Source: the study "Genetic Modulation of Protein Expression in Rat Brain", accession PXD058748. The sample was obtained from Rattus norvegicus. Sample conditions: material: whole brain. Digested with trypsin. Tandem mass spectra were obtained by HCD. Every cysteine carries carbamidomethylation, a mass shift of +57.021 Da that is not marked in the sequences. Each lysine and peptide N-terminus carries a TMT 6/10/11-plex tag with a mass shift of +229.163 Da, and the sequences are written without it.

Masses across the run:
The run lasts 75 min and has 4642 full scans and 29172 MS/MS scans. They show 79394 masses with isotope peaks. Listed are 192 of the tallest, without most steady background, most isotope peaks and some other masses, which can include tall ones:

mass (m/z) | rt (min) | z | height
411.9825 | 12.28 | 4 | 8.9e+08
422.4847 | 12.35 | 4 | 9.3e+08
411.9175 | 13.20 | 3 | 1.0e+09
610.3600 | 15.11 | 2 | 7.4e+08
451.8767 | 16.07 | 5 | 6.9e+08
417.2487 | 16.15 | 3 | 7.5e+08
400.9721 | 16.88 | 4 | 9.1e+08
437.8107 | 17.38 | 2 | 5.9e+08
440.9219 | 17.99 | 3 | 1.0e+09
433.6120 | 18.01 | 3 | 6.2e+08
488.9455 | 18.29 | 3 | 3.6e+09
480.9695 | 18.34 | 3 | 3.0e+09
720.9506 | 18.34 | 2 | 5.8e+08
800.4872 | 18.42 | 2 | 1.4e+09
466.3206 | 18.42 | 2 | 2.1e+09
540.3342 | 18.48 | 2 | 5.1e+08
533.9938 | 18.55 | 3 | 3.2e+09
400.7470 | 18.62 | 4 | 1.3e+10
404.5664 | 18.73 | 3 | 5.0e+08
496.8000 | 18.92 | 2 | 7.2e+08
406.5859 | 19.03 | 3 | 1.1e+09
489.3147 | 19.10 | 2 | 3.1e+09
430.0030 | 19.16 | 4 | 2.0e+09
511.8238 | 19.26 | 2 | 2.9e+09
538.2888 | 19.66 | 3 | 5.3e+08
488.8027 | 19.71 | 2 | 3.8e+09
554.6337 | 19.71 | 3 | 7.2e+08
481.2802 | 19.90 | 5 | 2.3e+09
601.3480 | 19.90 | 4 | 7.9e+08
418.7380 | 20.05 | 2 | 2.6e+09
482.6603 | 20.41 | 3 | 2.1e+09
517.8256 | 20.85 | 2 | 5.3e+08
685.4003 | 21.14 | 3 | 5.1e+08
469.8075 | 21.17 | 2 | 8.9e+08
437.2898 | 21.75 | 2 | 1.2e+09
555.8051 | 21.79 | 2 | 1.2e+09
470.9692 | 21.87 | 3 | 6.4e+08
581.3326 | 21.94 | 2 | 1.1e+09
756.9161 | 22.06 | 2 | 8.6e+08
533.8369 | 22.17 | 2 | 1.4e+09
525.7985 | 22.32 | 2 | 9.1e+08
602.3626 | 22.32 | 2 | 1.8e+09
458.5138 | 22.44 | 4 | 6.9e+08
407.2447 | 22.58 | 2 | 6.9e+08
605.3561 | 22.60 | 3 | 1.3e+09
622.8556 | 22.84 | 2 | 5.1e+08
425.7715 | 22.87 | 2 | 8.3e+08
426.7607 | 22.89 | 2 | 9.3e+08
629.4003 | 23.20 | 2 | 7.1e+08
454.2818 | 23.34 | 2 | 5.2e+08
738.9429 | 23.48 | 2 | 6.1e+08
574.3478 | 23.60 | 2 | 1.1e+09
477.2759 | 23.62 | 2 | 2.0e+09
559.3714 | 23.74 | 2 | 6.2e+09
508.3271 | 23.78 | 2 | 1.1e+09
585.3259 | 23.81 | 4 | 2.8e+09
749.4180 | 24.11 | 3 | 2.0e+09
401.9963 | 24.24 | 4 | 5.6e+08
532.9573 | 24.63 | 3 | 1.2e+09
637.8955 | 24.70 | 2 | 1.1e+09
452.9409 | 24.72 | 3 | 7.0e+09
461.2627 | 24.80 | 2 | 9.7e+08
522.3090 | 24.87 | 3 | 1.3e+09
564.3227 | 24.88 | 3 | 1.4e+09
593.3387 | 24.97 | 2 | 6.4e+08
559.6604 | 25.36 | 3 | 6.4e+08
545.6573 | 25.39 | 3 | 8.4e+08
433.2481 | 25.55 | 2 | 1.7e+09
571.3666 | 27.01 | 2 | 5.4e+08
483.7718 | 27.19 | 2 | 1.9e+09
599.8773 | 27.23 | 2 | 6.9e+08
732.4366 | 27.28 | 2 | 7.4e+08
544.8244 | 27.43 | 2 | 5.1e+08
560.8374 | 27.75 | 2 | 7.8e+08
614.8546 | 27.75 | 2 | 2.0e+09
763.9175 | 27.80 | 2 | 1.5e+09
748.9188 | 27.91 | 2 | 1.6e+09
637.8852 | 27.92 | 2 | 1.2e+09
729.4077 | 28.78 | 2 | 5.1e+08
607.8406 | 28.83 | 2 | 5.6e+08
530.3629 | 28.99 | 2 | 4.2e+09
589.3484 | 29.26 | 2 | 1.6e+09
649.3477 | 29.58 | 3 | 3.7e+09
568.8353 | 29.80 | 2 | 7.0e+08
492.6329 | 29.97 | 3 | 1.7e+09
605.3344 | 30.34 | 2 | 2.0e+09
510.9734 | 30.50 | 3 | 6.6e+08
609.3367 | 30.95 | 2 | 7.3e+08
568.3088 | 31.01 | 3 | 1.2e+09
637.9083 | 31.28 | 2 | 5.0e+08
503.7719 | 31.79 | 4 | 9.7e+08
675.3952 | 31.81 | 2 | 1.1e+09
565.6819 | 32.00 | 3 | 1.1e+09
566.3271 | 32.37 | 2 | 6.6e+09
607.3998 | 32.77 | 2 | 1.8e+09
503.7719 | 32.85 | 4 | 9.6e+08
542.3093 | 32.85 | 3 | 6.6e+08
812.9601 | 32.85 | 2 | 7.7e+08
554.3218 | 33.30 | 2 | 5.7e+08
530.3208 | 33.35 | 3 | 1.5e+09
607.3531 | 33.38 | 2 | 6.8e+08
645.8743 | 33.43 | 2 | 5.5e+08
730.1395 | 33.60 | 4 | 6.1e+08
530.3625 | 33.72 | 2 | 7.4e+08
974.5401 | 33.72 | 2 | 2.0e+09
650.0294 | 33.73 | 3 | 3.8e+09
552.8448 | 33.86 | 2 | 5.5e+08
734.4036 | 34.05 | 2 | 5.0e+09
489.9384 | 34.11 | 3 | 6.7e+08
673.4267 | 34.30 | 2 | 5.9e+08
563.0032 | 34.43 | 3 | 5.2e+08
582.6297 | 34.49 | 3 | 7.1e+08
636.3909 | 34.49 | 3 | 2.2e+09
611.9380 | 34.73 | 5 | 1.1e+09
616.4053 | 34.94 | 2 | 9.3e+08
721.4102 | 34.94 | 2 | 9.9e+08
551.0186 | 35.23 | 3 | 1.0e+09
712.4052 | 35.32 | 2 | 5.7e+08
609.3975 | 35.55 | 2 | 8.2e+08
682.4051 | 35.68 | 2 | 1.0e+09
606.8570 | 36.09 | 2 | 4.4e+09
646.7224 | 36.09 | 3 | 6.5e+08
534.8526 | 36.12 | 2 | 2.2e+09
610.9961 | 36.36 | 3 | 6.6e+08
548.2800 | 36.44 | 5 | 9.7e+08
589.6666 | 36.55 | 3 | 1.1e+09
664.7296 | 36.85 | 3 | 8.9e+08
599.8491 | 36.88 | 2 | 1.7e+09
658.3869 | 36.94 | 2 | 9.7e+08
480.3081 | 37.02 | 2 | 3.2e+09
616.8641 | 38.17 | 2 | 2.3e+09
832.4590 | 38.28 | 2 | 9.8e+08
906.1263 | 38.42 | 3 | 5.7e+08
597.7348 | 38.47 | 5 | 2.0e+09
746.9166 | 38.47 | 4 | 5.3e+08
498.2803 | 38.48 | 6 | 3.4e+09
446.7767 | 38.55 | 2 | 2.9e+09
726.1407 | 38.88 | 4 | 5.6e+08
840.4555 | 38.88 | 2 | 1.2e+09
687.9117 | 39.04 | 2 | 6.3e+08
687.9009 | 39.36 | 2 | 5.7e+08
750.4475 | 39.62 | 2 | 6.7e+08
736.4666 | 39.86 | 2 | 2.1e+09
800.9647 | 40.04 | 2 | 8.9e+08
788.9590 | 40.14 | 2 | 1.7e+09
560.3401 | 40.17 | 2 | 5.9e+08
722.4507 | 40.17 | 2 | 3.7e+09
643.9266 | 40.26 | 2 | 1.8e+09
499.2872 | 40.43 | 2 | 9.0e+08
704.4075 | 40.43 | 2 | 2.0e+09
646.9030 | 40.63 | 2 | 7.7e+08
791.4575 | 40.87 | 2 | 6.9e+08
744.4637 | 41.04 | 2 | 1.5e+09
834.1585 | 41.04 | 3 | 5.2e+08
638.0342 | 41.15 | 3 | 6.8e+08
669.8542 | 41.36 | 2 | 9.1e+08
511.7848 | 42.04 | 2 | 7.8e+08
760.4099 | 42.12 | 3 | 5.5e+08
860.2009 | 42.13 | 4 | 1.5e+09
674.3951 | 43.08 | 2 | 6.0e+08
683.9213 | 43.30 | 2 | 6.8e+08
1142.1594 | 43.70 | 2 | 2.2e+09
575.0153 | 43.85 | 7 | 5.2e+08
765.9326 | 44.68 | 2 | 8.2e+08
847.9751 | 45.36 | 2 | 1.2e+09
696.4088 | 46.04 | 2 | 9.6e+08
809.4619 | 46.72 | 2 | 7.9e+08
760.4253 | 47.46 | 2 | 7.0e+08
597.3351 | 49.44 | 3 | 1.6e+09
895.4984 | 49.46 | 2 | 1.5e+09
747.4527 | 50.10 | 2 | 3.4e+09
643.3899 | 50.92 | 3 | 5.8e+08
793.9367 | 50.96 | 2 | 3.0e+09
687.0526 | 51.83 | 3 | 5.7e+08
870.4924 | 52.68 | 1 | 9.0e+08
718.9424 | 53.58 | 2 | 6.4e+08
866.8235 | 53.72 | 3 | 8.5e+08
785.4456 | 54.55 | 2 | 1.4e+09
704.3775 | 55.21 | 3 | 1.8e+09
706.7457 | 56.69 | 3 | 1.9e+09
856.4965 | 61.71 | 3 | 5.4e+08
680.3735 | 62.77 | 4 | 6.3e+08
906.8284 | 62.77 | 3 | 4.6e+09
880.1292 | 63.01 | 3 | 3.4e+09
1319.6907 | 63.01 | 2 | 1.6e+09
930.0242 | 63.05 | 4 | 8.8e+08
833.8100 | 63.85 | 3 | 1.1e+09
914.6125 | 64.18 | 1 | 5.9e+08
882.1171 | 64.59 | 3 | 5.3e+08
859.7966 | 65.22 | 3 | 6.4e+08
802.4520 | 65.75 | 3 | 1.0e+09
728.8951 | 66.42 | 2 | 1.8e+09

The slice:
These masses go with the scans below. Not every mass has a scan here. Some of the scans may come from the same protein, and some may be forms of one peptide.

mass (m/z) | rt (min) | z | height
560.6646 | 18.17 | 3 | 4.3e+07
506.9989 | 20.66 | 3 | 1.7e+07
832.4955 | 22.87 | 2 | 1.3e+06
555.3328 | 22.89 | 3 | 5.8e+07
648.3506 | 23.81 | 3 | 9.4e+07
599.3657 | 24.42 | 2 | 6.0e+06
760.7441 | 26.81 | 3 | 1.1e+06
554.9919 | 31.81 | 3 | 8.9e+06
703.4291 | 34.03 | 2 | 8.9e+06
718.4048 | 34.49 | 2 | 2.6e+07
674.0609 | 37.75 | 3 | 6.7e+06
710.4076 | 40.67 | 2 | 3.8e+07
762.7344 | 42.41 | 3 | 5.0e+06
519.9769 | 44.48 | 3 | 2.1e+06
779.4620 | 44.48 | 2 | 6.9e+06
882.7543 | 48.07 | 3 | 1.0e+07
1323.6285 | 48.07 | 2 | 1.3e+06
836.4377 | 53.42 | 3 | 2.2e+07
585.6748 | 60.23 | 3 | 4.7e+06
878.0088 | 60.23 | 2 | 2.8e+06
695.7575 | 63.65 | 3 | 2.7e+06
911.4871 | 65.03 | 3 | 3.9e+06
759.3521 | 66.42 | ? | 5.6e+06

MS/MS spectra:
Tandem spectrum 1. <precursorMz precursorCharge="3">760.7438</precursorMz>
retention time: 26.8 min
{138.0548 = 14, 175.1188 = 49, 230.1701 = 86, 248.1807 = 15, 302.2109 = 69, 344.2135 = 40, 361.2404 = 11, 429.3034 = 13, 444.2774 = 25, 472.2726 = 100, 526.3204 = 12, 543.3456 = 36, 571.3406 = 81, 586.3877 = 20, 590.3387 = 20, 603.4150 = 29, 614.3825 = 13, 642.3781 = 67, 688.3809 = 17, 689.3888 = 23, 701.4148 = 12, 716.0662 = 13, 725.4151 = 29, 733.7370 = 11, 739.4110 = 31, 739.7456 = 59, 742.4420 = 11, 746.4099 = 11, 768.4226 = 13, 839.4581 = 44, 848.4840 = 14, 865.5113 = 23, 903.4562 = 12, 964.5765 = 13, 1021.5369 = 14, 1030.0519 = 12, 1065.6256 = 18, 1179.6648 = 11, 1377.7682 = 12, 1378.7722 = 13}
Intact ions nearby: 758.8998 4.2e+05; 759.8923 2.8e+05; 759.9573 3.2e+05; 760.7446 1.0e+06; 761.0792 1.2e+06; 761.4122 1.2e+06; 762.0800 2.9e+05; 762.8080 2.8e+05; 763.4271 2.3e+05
Suggested sequence: NQVAM(ox)NPTNTVFDAKR, 0.99
From: Heat shock cognate 71 kDa protein (Hspa8, P63018)
Identified fragments:
- 472.2726: b2+
- 230.1701: tag ion
- 571.3406: b3+
- 302.2109: y3++
- 642.3781: b4+
- 739.7456: p-CH4SO+++ iso1
- 175.1188: y1+
- 839.4581: b6-CH4SO+
- 344.2135: b1+
- 543.3456: a3+
- 739.4110: p-CH4SO+++
- 603.4150: y3+
- 725.4151: b5-CH4SO+
- 444.2774: a2+
- 689.3888: y10++
- 865.5113: y5+
- 590.3387: y8++
- 586.3877: y3-NH3+
- 1065.6256: y7+
- 848.4840: y5-NH3+
- 614.3825: a4+
- 1378.7722: y10+ iso1
- 964.5765: y6+
- 429.3034: int(AK)
- 903.4562: b6+
- 1377.7682: y10+
- 701.4148: y4-NH3+
- 1179.6648: y8+
- 746.4099: y11++

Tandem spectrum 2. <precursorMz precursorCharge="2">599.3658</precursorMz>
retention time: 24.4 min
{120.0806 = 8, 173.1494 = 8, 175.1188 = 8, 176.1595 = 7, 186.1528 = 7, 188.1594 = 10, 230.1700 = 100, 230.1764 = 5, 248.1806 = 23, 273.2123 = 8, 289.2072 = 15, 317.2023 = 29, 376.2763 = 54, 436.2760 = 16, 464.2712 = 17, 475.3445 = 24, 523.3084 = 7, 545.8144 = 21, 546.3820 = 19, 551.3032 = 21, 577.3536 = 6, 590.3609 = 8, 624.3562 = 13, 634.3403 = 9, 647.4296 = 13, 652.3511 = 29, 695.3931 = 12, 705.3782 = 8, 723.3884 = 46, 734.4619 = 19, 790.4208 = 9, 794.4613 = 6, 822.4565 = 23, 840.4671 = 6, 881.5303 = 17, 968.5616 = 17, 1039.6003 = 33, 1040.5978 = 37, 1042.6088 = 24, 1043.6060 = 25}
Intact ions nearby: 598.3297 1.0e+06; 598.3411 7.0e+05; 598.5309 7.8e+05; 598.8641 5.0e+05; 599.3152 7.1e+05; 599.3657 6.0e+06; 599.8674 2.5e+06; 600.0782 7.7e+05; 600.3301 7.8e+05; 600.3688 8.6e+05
Suggested sequence: SFSTAVK, 0.99
From: Proteasome activator complex subunit 4 (Psme4, A0A0G2KAX0)
Identified fragments:
- 230.1700: tag ion
- 376.2763: y1+
- 723.3884: b5+
- 652.3511: b4+
- 317.2023: b1+
- 475.3445: y2+
- 822.4565: b6+
- 551.3032: b3+
- 734.4619: y5+
- 546.3820: y3+
- 464.2712: b2+
- 881.5303: y6+
- 436.2760: a2+
- 289.2072: a1+
- 647.4296: y4+
- 624.3562: a4+
- 695.3931: a5+
- 634.3403: b4-H2O+
- 120.0806: imm F
- 705.3782: b5-H2O+
- 590.3609: p-H2O++
- 523.3084: a3+
- 794.4613: a6+

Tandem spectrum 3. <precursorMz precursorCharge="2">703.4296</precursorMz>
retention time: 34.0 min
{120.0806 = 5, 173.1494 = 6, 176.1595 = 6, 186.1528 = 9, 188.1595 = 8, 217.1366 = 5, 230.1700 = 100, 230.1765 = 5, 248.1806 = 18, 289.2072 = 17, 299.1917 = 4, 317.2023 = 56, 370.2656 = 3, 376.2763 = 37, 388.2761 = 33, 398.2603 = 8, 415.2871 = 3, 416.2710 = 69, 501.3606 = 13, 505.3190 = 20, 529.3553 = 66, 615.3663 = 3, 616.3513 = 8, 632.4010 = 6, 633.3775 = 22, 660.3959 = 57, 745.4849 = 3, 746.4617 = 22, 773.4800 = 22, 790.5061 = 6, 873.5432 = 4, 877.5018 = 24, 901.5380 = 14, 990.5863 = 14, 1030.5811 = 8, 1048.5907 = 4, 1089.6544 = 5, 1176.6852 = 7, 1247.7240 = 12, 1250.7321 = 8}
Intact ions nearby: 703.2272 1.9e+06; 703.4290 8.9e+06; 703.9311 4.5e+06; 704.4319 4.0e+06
Suggested sequence: SVIMLQEK, 0.99
From: CRK SH3-binding GNRP (Rapgef1, F1M8L9)
Identified fragments:
- 230.1700: tag ion
- 416.2710: b2+
- 529.3553: b3+
- 660.3959: b4+
- 317.2023: b1+
- 376.2763: y1+
- 388.2761: a2+
- 877.5018: y5+
- 746.4617: y4+
- 773.4800: b5+
- 633.3775: y3+
- 505.3190: y2+
- 289.2072: a1+
- 901.5380: b6+
- 990.5863: y6+
- 501.3606: a3+
- 616.3513: y3-NH3+
- 1030.5811: b7+
- 398.2603: b2-H2O+
- 632.4010: a4+
- 1089.6544: y7+
- 873.5432: a6+
- 615.3663: y3-H2O+
- 745.4849: a5+

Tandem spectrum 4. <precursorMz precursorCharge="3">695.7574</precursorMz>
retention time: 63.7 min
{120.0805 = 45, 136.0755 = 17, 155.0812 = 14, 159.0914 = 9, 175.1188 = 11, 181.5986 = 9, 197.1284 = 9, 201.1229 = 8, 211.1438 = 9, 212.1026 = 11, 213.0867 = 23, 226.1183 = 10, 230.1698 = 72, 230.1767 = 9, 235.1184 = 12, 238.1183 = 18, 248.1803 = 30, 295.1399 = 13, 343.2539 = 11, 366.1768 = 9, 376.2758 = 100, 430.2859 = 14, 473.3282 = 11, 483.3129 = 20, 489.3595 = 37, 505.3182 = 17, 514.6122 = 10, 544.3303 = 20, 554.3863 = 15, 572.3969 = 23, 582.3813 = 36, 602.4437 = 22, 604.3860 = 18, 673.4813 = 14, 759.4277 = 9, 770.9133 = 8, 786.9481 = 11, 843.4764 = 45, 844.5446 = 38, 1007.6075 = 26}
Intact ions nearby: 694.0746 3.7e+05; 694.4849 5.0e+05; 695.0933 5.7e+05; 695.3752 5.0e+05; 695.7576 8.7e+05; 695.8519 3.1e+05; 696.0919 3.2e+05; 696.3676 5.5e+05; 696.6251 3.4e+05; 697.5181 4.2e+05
Suggested sequence: SILNADIAELLVVEK, 0.90
From: Dimethyladenosine transferase 1, mitochondrial (Tfb1m, Q811P6)
Identified fragments:
- 376.2758: y1+
- 230.1698: tag ion
- 843.4764: b6+
- 604.3860: y3+
- 505.3182: y2+
- 430.2859: b2+

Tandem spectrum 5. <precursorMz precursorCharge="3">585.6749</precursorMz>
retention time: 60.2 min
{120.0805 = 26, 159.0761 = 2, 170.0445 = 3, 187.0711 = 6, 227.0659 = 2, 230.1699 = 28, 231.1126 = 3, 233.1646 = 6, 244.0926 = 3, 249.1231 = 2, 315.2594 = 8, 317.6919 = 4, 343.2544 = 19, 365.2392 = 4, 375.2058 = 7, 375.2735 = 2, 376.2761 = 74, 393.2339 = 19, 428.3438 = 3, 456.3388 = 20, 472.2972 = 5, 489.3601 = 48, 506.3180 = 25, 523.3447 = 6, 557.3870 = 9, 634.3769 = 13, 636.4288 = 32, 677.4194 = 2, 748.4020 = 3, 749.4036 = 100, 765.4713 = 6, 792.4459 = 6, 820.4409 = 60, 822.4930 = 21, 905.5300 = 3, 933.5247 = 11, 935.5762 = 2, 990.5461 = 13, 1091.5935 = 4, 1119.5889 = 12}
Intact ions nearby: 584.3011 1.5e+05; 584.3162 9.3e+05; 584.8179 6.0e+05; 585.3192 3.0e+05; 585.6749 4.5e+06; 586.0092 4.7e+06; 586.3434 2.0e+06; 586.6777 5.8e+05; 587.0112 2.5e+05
Suggested sequence: YLQDALGEFIK, 0.99
From: Disabled homolog 2-interacting protein (Dab2ip, Q6P730)
Identified fragments:
- 749.4036: b4+
- 376.2761: y1+
- 820.4409: b5+
- 489.3601: y2+
- 636.4288: y3+
- 230.1699: tag ion
- 120.0805: imm F
- 506.3180: b2+
- 822.4930: y5+
- 393.2339: b1+
- 990.5461: b7+
- 634.3769: b3+
- 1119.5889: b8+
- 933.5247: b6+
- 765.4713: y4+
- 187.0711: int(DA)
- 792.4459: a5+
- 365.2392: a1+
- 1091.5935: a8+
- 905.5300: a6+
- 244.0926: int(QD)
- 935.5762: y6+
- 159.0761: int(DA-CO)

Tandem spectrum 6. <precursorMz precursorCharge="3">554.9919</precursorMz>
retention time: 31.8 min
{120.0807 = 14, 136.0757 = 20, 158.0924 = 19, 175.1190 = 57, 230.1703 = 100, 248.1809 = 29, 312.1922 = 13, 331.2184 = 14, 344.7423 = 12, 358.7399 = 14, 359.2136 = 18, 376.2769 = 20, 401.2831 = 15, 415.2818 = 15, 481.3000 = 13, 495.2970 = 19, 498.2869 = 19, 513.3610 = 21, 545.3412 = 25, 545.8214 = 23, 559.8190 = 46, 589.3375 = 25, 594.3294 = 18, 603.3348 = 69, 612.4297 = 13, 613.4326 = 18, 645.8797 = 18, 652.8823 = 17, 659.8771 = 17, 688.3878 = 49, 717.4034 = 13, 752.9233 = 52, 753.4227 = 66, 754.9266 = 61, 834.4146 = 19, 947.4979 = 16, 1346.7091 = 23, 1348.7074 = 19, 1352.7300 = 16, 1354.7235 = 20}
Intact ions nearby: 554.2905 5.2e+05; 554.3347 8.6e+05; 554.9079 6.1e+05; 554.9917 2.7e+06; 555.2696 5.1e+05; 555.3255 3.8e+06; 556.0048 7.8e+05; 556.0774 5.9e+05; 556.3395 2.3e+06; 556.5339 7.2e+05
Suggested sequence: EKLCESLGLR, 0.99
From: Constitutive coactivator of peroxisome proliferator-activated receptor gamma (Fam120b, A0A0G2K8J8)
Identified fragments:
- 230.1703: tag ion
- 603.3348: b6++
- 175.1190: y1+
- 688.3878: b8++
- 559.8190: b5++
- 545.3412: y5+
- 495.2970: b4++
- 834.4146: y7+
- 158.0924: y1-NH3+
- 594.3294: b6-H2O++
- 359.2136: b1+
- 659.8771: b7++
- 652.8823: y9++
- 947.4979: y8+
- 415.2818: b3++
- 358.7399: b2++
- 331.2184: a1+

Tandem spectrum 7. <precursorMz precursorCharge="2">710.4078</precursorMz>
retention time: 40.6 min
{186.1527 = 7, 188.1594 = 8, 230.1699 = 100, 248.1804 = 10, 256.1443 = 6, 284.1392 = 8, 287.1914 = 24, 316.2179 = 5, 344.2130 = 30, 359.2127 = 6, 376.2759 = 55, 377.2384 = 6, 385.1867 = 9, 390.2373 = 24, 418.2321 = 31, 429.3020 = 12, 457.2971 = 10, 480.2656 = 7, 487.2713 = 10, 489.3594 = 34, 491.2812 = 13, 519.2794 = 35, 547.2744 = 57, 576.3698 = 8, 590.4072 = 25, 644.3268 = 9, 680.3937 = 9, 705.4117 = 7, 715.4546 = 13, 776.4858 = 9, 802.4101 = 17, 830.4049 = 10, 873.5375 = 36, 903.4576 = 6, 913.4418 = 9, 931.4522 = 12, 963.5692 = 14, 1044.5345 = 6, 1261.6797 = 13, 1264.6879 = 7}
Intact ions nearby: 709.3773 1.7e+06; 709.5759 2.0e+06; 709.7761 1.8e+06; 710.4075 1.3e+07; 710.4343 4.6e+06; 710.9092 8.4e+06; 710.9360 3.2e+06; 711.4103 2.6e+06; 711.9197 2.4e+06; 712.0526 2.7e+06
Suggested sequence: GMEPWTLK, 0.99
From: Electron transfer flavoprotein-ubiquinone oxidoreductase, mitochondrial (Etfdh, Q6UPE1)
Identified fragments:
- 230.1699: tag ion
- 547.2744: b3+
- 376.2759: y1+
- 873.5375: y5+
- 519.2794: a3+
- 489.3594: y2+
- 418.2321: b2+
- 590.4072: y3+
- 287.1914: b1+
- 390.2373: a2+
- 802.4101: a5+
- 931.4522: b6+
- 830.4049: b5+
- 385.1867: int(PWT)
- 644.3268: b4+
- 913.4418: b6-H2O+
- 776.4858: y4+
- 284.1392: int(PW)
- 256.1443: int(PW-CO)
- 903.4576: a6+
- 1044.5345: b7+

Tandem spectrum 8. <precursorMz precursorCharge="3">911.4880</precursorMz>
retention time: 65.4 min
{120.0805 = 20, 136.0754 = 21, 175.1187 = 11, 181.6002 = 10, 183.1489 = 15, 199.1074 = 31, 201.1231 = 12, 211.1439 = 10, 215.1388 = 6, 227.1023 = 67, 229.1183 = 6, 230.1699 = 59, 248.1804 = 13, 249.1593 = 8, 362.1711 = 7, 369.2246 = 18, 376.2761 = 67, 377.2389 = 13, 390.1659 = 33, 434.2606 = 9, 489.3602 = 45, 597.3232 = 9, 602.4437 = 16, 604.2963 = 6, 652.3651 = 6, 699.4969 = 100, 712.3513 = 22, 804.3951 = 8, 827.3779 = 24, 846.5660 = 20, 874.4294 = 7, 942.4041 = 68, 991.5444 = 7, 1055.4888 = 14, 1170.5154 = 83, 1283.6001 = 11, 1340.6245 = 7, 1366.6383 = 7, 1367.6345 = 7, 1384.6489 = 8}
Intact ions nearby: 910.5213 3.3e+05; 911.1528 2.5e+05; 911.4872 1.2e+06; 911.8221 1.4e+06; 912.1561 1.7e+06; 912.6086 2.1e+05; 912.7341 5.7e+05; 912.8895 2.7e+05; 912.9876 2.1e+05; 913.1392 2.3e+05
Suggested sequence: FGYDDDLDLTPEYLFPLLK, 0.99
From: Mitochondrial Rho GTPase (Rhot1, A1L1L6)
Identified fragments:
- 699.4969: y4+
- 1170.5154: b8+
- 942.4041: b6+
- 376.2761: y1+
- 227.1023: int(PE)
- 230.1699: tag ion
- 489.3602: y2+
- 390.1659: int(PEY)
- 199.1074: int(TP)
- 827.3779: b5+
- 712.3513: b4+
- 136.0754: imm Y
- 120.0805: imm F
- 846.5660: y5+
- 602.4437: y3+
- 183.1489: int(PL-CO)
- 1055.4888: b7+
- 377.2389: b1+
- 201.1231: int(DL-CO)
- 1283.6001: b9+
- 211.1439: int(PL)
- 434.2606: b2+
- 597.3232: b3+
- 1384.6489: b10+
- 1367.6345: b10-H2O+ iso1
- 1366.6383: b10-H2O+
- 215.1388: int(LT)
- 229.1183: int(DL)

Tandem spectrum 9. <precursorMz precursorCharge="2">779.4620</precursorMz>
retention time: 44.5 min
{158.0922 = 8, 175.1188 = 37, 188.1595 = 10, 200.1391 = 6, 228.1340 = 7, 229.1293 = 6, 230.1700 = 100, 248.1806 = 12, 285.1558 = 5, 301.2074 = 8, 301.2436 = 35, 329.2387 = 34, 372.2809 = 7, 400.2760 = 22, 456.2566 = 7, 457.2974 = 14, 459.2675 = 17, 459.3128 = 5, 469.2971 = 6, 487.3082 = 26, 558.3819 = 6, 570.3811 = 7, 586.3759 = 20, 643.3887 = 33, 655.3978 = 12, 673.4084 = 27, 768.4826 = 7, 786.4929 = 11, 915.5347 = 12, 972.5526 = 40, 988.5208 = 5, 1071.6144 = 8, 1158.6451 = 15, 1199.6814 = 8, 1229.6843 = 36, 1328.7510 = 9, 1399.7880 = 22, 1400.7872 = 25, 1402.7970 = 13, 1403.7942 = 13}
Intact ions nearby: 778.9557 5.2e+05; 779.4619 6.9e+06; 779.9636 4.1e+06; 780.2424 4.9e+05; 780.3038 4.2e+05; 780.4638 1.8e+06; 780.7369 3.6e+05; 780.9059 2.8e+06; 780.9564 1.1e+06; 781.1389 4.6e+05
Suggested sequence: VASVSLEGLNLAR, 0.99
From: PTPRF interacting protein alpha 2 (Ppfia2, A0A8I6AM56)
Identified fragments:
- 230.1700: tag ion
- 972.5526: b8+
- 175.1188: y1+
- 1229.6843: y12+
- 301.2436: a1+
- 329.2387: b1+
- 643.3887: y6+
- 673.4084: b5+
- 487.3082: b3+
- 400.2760: b2+
- 586.3759: b4+
- 1158.6451: y11+
- 915.5347: b7+
- 655.3978: b5-H2O+
- 786.4929: b6+
- 1071.6144: y10+
- 158.0922: y1-NH3+
- 1199.6814: b10+
- 768.4826: b6-H2O+
- 228.1340: int(LN)
- 456.2566: y4-NH3+
- 372.2809: a2+
- 200.1391: int(LN-CO)
- 229.1293: y2-NH3+
- 558.3819: a4+
- 469.2971: b3-H2O+
- 459.3128: a3+
- 285.1558: int(GLN)

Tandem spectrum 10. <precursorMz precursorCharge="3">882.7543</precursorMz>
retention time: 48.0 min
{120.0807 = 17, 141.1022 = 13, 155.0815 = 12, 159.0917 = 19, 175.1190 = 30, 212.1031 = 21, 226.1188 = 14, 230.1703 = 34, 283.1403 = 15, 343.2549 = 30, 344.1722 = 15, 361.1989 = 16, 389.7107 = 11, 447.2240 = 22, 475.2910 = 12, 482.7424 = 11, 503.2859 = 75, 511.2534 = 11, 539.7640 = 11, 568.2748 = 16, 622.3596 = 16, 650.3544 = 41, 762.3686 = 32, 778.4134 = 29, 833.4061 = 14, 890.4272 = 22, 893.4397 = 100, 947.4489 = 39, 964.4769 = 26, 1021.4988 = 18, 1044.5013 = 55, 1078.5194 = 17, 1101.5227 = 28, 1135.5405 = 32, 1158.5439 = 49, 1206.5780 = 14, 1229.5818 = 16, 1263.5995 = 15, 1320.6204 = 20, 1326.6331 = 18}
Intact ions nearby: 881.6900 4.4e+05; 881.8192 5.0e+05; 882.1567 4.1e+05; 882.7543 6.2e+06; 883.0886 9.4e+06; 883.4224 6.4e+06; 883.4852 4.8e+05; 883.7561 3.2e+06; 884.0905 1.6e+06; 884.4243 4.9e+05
Suggested sequence: LCFQDAGGGAGGPAGGPGGAGGTWWR, 0.99
From: Voltage-gated potassium channel KCNC3 (Kcnc3, Q01956)
Identified fragments:
- 893.4397: b5+
- 503.2859: b2+
- 1044.5013: y10+
- 1158.5439: y12+
- 650.3544: b3+
- 947.4489: y9+
- 230.1703: tag ion
- 762.3686: y6+
- 1135.5405: b9+
- 343.2549: b1+
- 175.1190: y1+
- 778.4134: b4+
- 1101.5227: y11+
- 964.4769: b6+
- 890.4272: y8+
- 212.1031: int(GGP)
- 1320.6204: b12+
- 159.0917: imm W
- 1326.6331: y14+
- 1021.4988: b7+
- 120.0807: imm F
- 1078.5194: b8+
- 622.3596: a3+
- 361.1989: y2+
- 1229.5818: y13+
- 283.1403: int(AGGP)
- 344.1722: y2-NH3+
- 1263.5995: b11+
- 226.1188: int(GPA)
- 1206.5780: b10+
- 833.4061: y7+
- 155.0815: int(GP)
- 475.2910: a2+

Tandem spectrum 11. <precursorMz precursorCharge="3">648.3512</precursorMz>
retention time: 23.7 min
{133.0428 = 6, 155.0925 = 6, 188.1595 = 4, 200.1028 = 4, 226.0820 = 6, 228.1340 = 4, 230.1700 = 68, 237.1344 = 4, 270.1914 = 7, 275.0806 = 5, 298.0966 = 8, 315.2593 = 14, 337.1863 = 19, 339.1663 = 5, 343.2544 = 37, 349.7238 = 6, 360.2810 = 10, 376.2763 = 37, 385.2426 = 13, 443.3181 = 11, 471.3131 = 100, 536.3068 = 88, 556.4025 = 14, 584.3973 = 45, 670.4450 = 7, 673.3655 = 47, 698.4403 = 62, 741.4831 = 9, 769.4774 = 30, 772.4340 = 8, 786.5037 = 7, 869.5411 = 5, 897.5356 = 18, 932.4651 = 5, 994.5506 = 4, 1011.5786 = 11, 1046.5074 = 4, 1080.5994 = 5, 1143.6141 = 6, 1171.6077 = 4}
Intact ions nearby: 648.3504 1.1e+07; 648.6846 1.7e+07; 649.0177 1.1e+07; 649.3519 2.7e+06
Suggested sequence: LQINAQNCVHCK, 0.99
From: Electron transfer flavoprotein-ubiquinone oxidoreductase, mitochondrial (Etfdh, Q6UPE1)
Identified fragments:
- 471.3131: b2+
- 536.3068: y2+
- 230.1700: tag ion
- 698.4403: b4+
- 673.3655: y3+
- 584.3973: b3+
- 343.2544: b1+
- 376.2763: y1+
- 769.4774: b5+
- 337.1863: y3++
- 897.5356: b6+
- 556.4025: a3+
- 315.2593: a1+
- 443.3181: a2+
- 1011.5786: b7+
- 741.4831: a5+
- 772.4340: y4+
- 298.0966: int(HC)
- 670.4450: a4+
- 1143.6141: a8+
- 133.0428: imm C(cam)
- 869.5411: a6+
- 932.4651: y5+
- 275.0806: int(NC)
- 200.1028: int(AQ)
- 237.1344: int(VH)
- 228.1340: int(IN)
- 1171.6077: b8+
- 994.5506: b7-NH3+
- 1046.5074: y6+

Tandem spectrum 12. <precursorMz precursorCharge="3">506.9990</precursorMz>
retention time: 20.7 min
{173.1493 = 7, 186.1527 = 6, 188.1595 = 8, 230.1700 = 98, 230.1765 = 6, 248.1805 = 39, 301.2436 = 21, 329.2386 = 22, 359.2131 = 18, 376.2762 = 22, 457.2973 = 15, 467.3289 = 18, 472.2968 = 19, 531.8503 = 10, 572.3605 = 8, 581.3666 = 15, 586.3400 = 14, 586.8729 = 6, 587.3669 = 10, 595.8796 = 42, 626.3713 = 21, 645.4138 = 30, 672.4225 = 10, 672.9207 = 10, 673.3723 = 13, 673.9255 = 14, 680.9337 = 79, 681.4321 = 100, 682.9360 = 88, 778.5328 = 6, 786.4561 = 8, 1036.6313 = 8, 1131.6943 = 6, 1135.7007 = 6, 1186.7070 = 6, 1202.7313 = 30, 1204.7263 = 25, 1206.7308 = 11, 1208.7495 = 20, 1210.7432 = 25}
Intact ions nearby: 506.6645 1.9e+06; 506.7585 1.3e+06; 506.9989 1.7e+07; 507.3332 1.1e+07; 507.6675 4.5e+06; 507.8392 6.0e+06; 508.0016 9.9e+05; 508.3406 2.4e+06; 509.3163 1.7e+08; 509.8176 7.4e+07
Suggested sequence: VQESLKK, 0.99
From: Programmed cell death 6-interacting protein (Pdcd6ip, Q9QZA2)
Identified fragments:
- 230.1700: tag ion
- 595.8796: y6++
- 376.2762: y1+
- 329.2386: b1+
- 301.2436: a1+
- 467.3289: y4++
- 457.2973: b2+
- 586.3400: b3+
- 673.3723: b4+
- 587.3669: y6-NH3++
- 531.8503: y5++
- 786.4561: b5+
- 572.3605: b6++
- 586.8729: y6-H2O++

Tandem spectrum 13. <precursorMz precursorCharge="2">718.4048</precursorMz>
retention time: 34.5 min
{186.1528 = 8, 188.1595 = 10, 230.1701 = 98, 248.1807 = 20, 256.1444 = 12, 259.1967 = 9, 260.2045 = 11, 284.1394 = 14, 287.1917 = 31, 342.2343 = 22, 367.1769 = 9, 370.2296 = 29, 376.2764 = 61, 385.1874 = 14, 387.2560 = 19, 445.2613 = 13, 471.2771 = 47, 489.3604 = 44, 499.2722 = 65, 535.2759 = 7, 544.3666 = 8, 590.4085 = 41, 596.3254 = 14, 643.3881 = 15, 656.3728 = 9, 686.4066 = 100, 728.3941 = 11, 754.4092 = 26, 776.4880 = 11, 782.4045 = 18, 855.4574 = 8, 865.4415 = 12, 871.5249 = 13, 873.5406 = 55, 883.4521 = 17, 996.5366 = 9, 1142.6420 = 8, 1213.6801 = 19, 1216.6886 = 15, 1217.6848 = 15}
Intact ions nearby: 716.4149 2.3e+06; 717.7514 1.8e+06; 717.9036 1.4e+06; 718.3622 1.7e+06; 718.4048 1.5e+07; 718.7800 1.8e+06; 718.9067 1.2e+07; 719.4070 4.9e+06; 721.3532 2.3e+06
Against scan 7, this peptide measures about 15.99 Da heavier. The peaks in common include scan 7's b1+, y1+, y2+, y3+, y4+ and y5+.
Suggested sequence: GM(ox)EPWTLK, 0.99
From: Electron transfer flavoprotein-ubiquinone oxidoreductase, mitochondrial (Etfdh, Q6UPE1)
Identified fragments:
- 686.4066: p-CH4SO++
- 230.1701: tag ion
- 499.2722: b3-CH4SO+
- 376.2764: y1+
- 873.5406: y5+
- 489.3604: y2+
- 590.4085: y3+
- 287.1917: b1+
- 370.2296: b2-CH4SO+
- 782.4045: b5-CH4SO+
- 883.4521: b6-CH4SO+
- 385.1874: int(PWT)
- 596.3254: b4-CH4SO+
- 776.4880: y4+
- 367.1769: int(PWT-H2O)
- 996.5366: b7-CH4SO+
- 259.1967: a1+
- 535.2759: a3+

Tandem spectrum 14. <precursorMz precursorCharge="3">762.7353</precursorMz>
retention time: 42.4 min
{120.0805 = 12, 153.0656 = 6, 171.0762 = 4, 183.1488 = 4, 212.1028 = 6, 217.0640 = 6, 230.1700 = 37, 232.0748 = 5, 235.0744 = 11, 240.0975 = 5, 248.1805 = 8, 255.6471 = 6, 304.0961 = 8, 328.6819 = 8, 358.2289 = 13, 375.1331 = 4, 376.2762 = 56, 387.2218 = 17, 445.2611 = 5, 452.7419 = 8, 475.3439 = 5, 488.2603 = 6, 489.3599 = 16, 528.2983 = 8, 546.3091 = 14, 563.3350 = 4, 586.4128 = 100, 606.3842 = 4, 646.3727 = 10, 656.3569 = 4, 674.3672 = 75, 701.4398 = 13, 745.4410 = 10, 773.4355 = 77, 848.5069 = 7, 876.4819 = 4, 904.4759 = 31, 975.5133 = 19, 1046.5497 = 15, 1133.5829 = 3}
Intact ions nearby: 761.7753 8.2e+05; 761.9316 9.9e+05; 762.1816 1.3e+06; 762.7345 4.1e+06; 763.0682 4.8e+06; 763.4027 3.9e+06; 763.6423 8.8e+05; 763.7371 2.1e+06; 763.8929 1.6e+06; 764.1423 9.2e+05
Suggested sequence: QSTQVMAASM(ox)SAFDPLK, 0.99
From: RCG52996, isoform CRA_a (Tfg, Q6AYR1)
Identified fragments:
- 586.4128: y3+
- 773.4355: b5+
- 674.3672: b4+
- 376.2762: y1+
- 230.1700: tag ion
- 904.4759: b6+
- 975.5133: b7+
- 489.3599: y2+
- 1046.5497: b8+
- 546.3091: b3+
- 701.4398: y4+
- 358.2289: b1+
- 120.0805: imm F
- 235.0744: int(SM(ox))
- 646.3727: a4+
- 745.4410: a5+
- 528.2983: b3-H2O+
- 848.5069: y5+
- 217.0640: int(SM(ox)-H2O)
- 445.2611: b2+
- 876.4819: a6+
- 1133.5829: b9+

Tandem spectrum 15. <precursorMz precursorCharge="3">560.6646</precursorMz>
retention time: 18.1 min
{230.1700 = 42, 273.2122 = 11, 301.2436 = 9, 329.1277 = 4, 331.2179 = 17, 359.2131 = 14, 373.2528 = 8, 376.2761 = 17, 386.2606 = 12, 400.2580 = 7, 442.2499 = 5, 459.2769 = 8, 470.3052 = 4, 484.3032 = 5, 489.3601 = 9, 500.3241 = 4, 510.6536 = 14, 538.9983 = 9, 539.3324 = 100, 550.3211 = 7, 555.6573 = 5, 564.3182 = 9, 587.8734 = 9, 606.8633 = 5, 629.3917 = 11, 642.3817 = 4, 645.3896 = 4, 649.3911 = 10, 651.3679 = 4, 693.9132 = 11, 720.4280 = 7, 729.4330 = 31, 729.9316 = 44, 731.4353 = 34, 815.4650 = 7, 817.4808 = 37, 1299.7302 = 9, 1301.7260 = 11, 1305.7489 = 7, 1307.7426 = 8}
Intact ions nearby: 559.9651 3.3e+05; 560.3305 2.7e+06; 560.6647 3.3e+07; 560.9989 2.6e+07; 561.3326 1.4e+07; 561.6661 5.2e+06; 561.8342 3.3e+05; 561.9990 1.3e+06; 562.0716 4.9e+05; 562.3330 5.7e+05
Suggested sequence: EM(ox)KPACIK, 0.99
From: Mitochondrial Rho GTPase (Rhot1, A1L1L6)
Identified fragments:
- 539.3324: p-CH4SO+++
- 230.1700: tag ion
- 817.4808: y5+
- 376.2761: y1+
- 331.2179: a1+
- 359.2131: b1+
- 649.3911: y3+
- 489.3601: y2+
- 587.8734: y6++
- 720.4280: y4+
- 442.2499: b2-CH4SO+
- 329.1277: int(PAC)

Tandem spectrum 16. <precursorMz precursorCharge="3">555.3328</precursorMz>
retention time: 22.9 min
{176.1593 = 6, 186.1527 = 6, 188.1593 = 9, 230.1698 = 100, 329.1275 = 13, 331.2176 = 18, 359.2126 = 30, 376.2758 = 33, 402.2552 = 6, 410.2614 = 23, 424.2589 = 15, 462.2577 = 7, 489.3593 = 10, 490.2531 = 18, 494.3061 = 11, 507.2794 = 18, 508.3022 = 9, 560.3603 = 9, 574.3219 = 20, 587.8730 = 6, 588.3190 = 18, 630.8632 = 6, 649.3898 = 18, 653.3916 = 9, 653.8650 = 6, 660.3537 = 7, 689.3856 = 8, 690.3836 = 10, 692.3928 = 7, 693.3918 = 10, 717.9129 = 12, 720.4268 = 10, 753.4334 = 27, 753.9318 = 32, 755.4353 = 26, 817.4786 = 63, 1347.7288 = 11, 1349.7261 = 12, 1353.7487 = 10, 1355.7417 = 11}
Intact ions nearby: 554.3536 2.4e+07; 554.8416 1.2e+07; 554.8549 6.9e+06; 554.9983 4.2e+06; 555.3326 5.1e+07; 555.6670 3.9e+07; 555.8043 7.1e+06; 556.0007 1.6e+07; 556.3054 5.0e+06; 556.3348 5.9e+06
Against scan 15, the neutral mass is about 16.00 Da lighter. Shared peaks include scan 15's b1+, y1+, y2+, y3+, y4+, y5+ and y6++.
Suggested sequence: EMKPACIK, 0.99
From: Mitochondrial Rho GTPase (Rhot1, A1L1L6)
Identified fragments:
- 230.1698: tag ion
- 817.4786: y5+
- 376.2758: y1+
- 359.2126: b1+
- 588.3190: b6++
- 490.2531: b2+
- 649.3898: y3+
- 331.2176: a1+
- 424.2589: b3++
- 329.1275: int(PAC)
- 720.4268: y4+
- 489.3593: y2+
- 508.3022: b5++
- 653.3916: y7++
- 462.2577: a2+
- 587.8730: y6++

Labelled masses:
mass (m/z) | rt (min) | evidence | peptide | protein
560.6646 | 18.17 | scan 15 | EM(ox)KPACIK | Rhot1
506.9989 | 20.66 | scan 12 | VQESLKK | Pdcd6ip
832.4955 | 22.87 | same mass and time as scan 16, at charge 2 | EMKPACIK | Rhot1
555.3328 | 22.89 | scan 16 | EMKPACIK | Rhot1
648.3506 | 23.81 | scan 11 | LQINAQNCVHCK | Etfdh
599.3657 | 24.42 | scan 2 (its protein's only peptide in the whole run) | SFSTAVK | Psme4 (rests on one peptide)
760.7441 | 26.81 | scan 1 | NQVAM(ox)NPTNTVFDAKR | Hspa8
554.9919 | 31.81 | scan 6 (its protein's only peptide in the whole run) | EKLCESLGLR | Fam120b (rests on one peptide)
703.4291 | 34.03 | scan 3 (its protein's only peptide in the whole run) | SVIMLQEK | Rapgef1 (rests on one peptide)
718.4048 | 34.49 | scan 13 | GM(ox)EPWTLK | Etfdh
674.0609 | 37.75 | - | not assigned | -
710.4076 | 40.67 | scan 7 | GMEPWTLK | Etfdh
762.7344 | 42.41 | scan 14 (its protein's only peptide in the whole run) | QSTQVMAASM(ox)SAFDPLK | Tfg (rests on one peptide)
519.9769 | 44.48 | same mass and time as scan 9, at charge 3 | VASVSLEGLNLAR | Ppfia2
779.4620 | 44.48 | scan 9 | VASVSLEGLNLAR | Ppfia2
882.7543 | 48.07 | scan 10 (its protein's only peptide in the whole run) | LCFQDAGGGAGGPAGGPGGAGGTWWR | Kcnc3 (rests on one peptide)
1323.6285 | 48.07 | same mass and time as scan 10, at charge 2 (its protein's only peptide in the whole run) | LCFQDAGGGAGGPAGGPGGAGGTWWR | Kcnc3 (rests on one peptide)
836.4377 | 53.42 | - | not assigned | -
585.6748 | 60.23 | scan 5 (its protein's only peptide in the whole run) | YLQDALGEFIK | Dab2ip (rests on one peptide)
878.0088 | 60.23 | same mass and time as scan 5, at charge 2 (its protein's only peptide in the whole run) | YLQDALGEFIK | Dab2ip (rests on one peptide)
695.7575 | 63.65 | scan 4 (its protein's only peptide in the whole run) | SILNADIAELLVVEK | Tfb1m (rests on one peptide)
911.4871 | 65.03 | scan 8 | FGYDDDLDLTPEYLFPLLK | Rhot1
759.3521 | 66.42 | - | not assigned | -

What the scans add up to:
- Scans 7, 11 and 13: 2 peptides of Electron transfer flavoprotein-ubiquinone oxidoreductase, mitochondrial (Etfdh, Q6UPE1). These scans cover residues 479-486 and 578-589 of its 616 residues.
- Scans 8, 15 and 16: 2 peptides of Mitochondrial Rho GTPase (Rhot1, A1L1L6). These scans cover residues 193-200 and 287-305 of its 631 residues.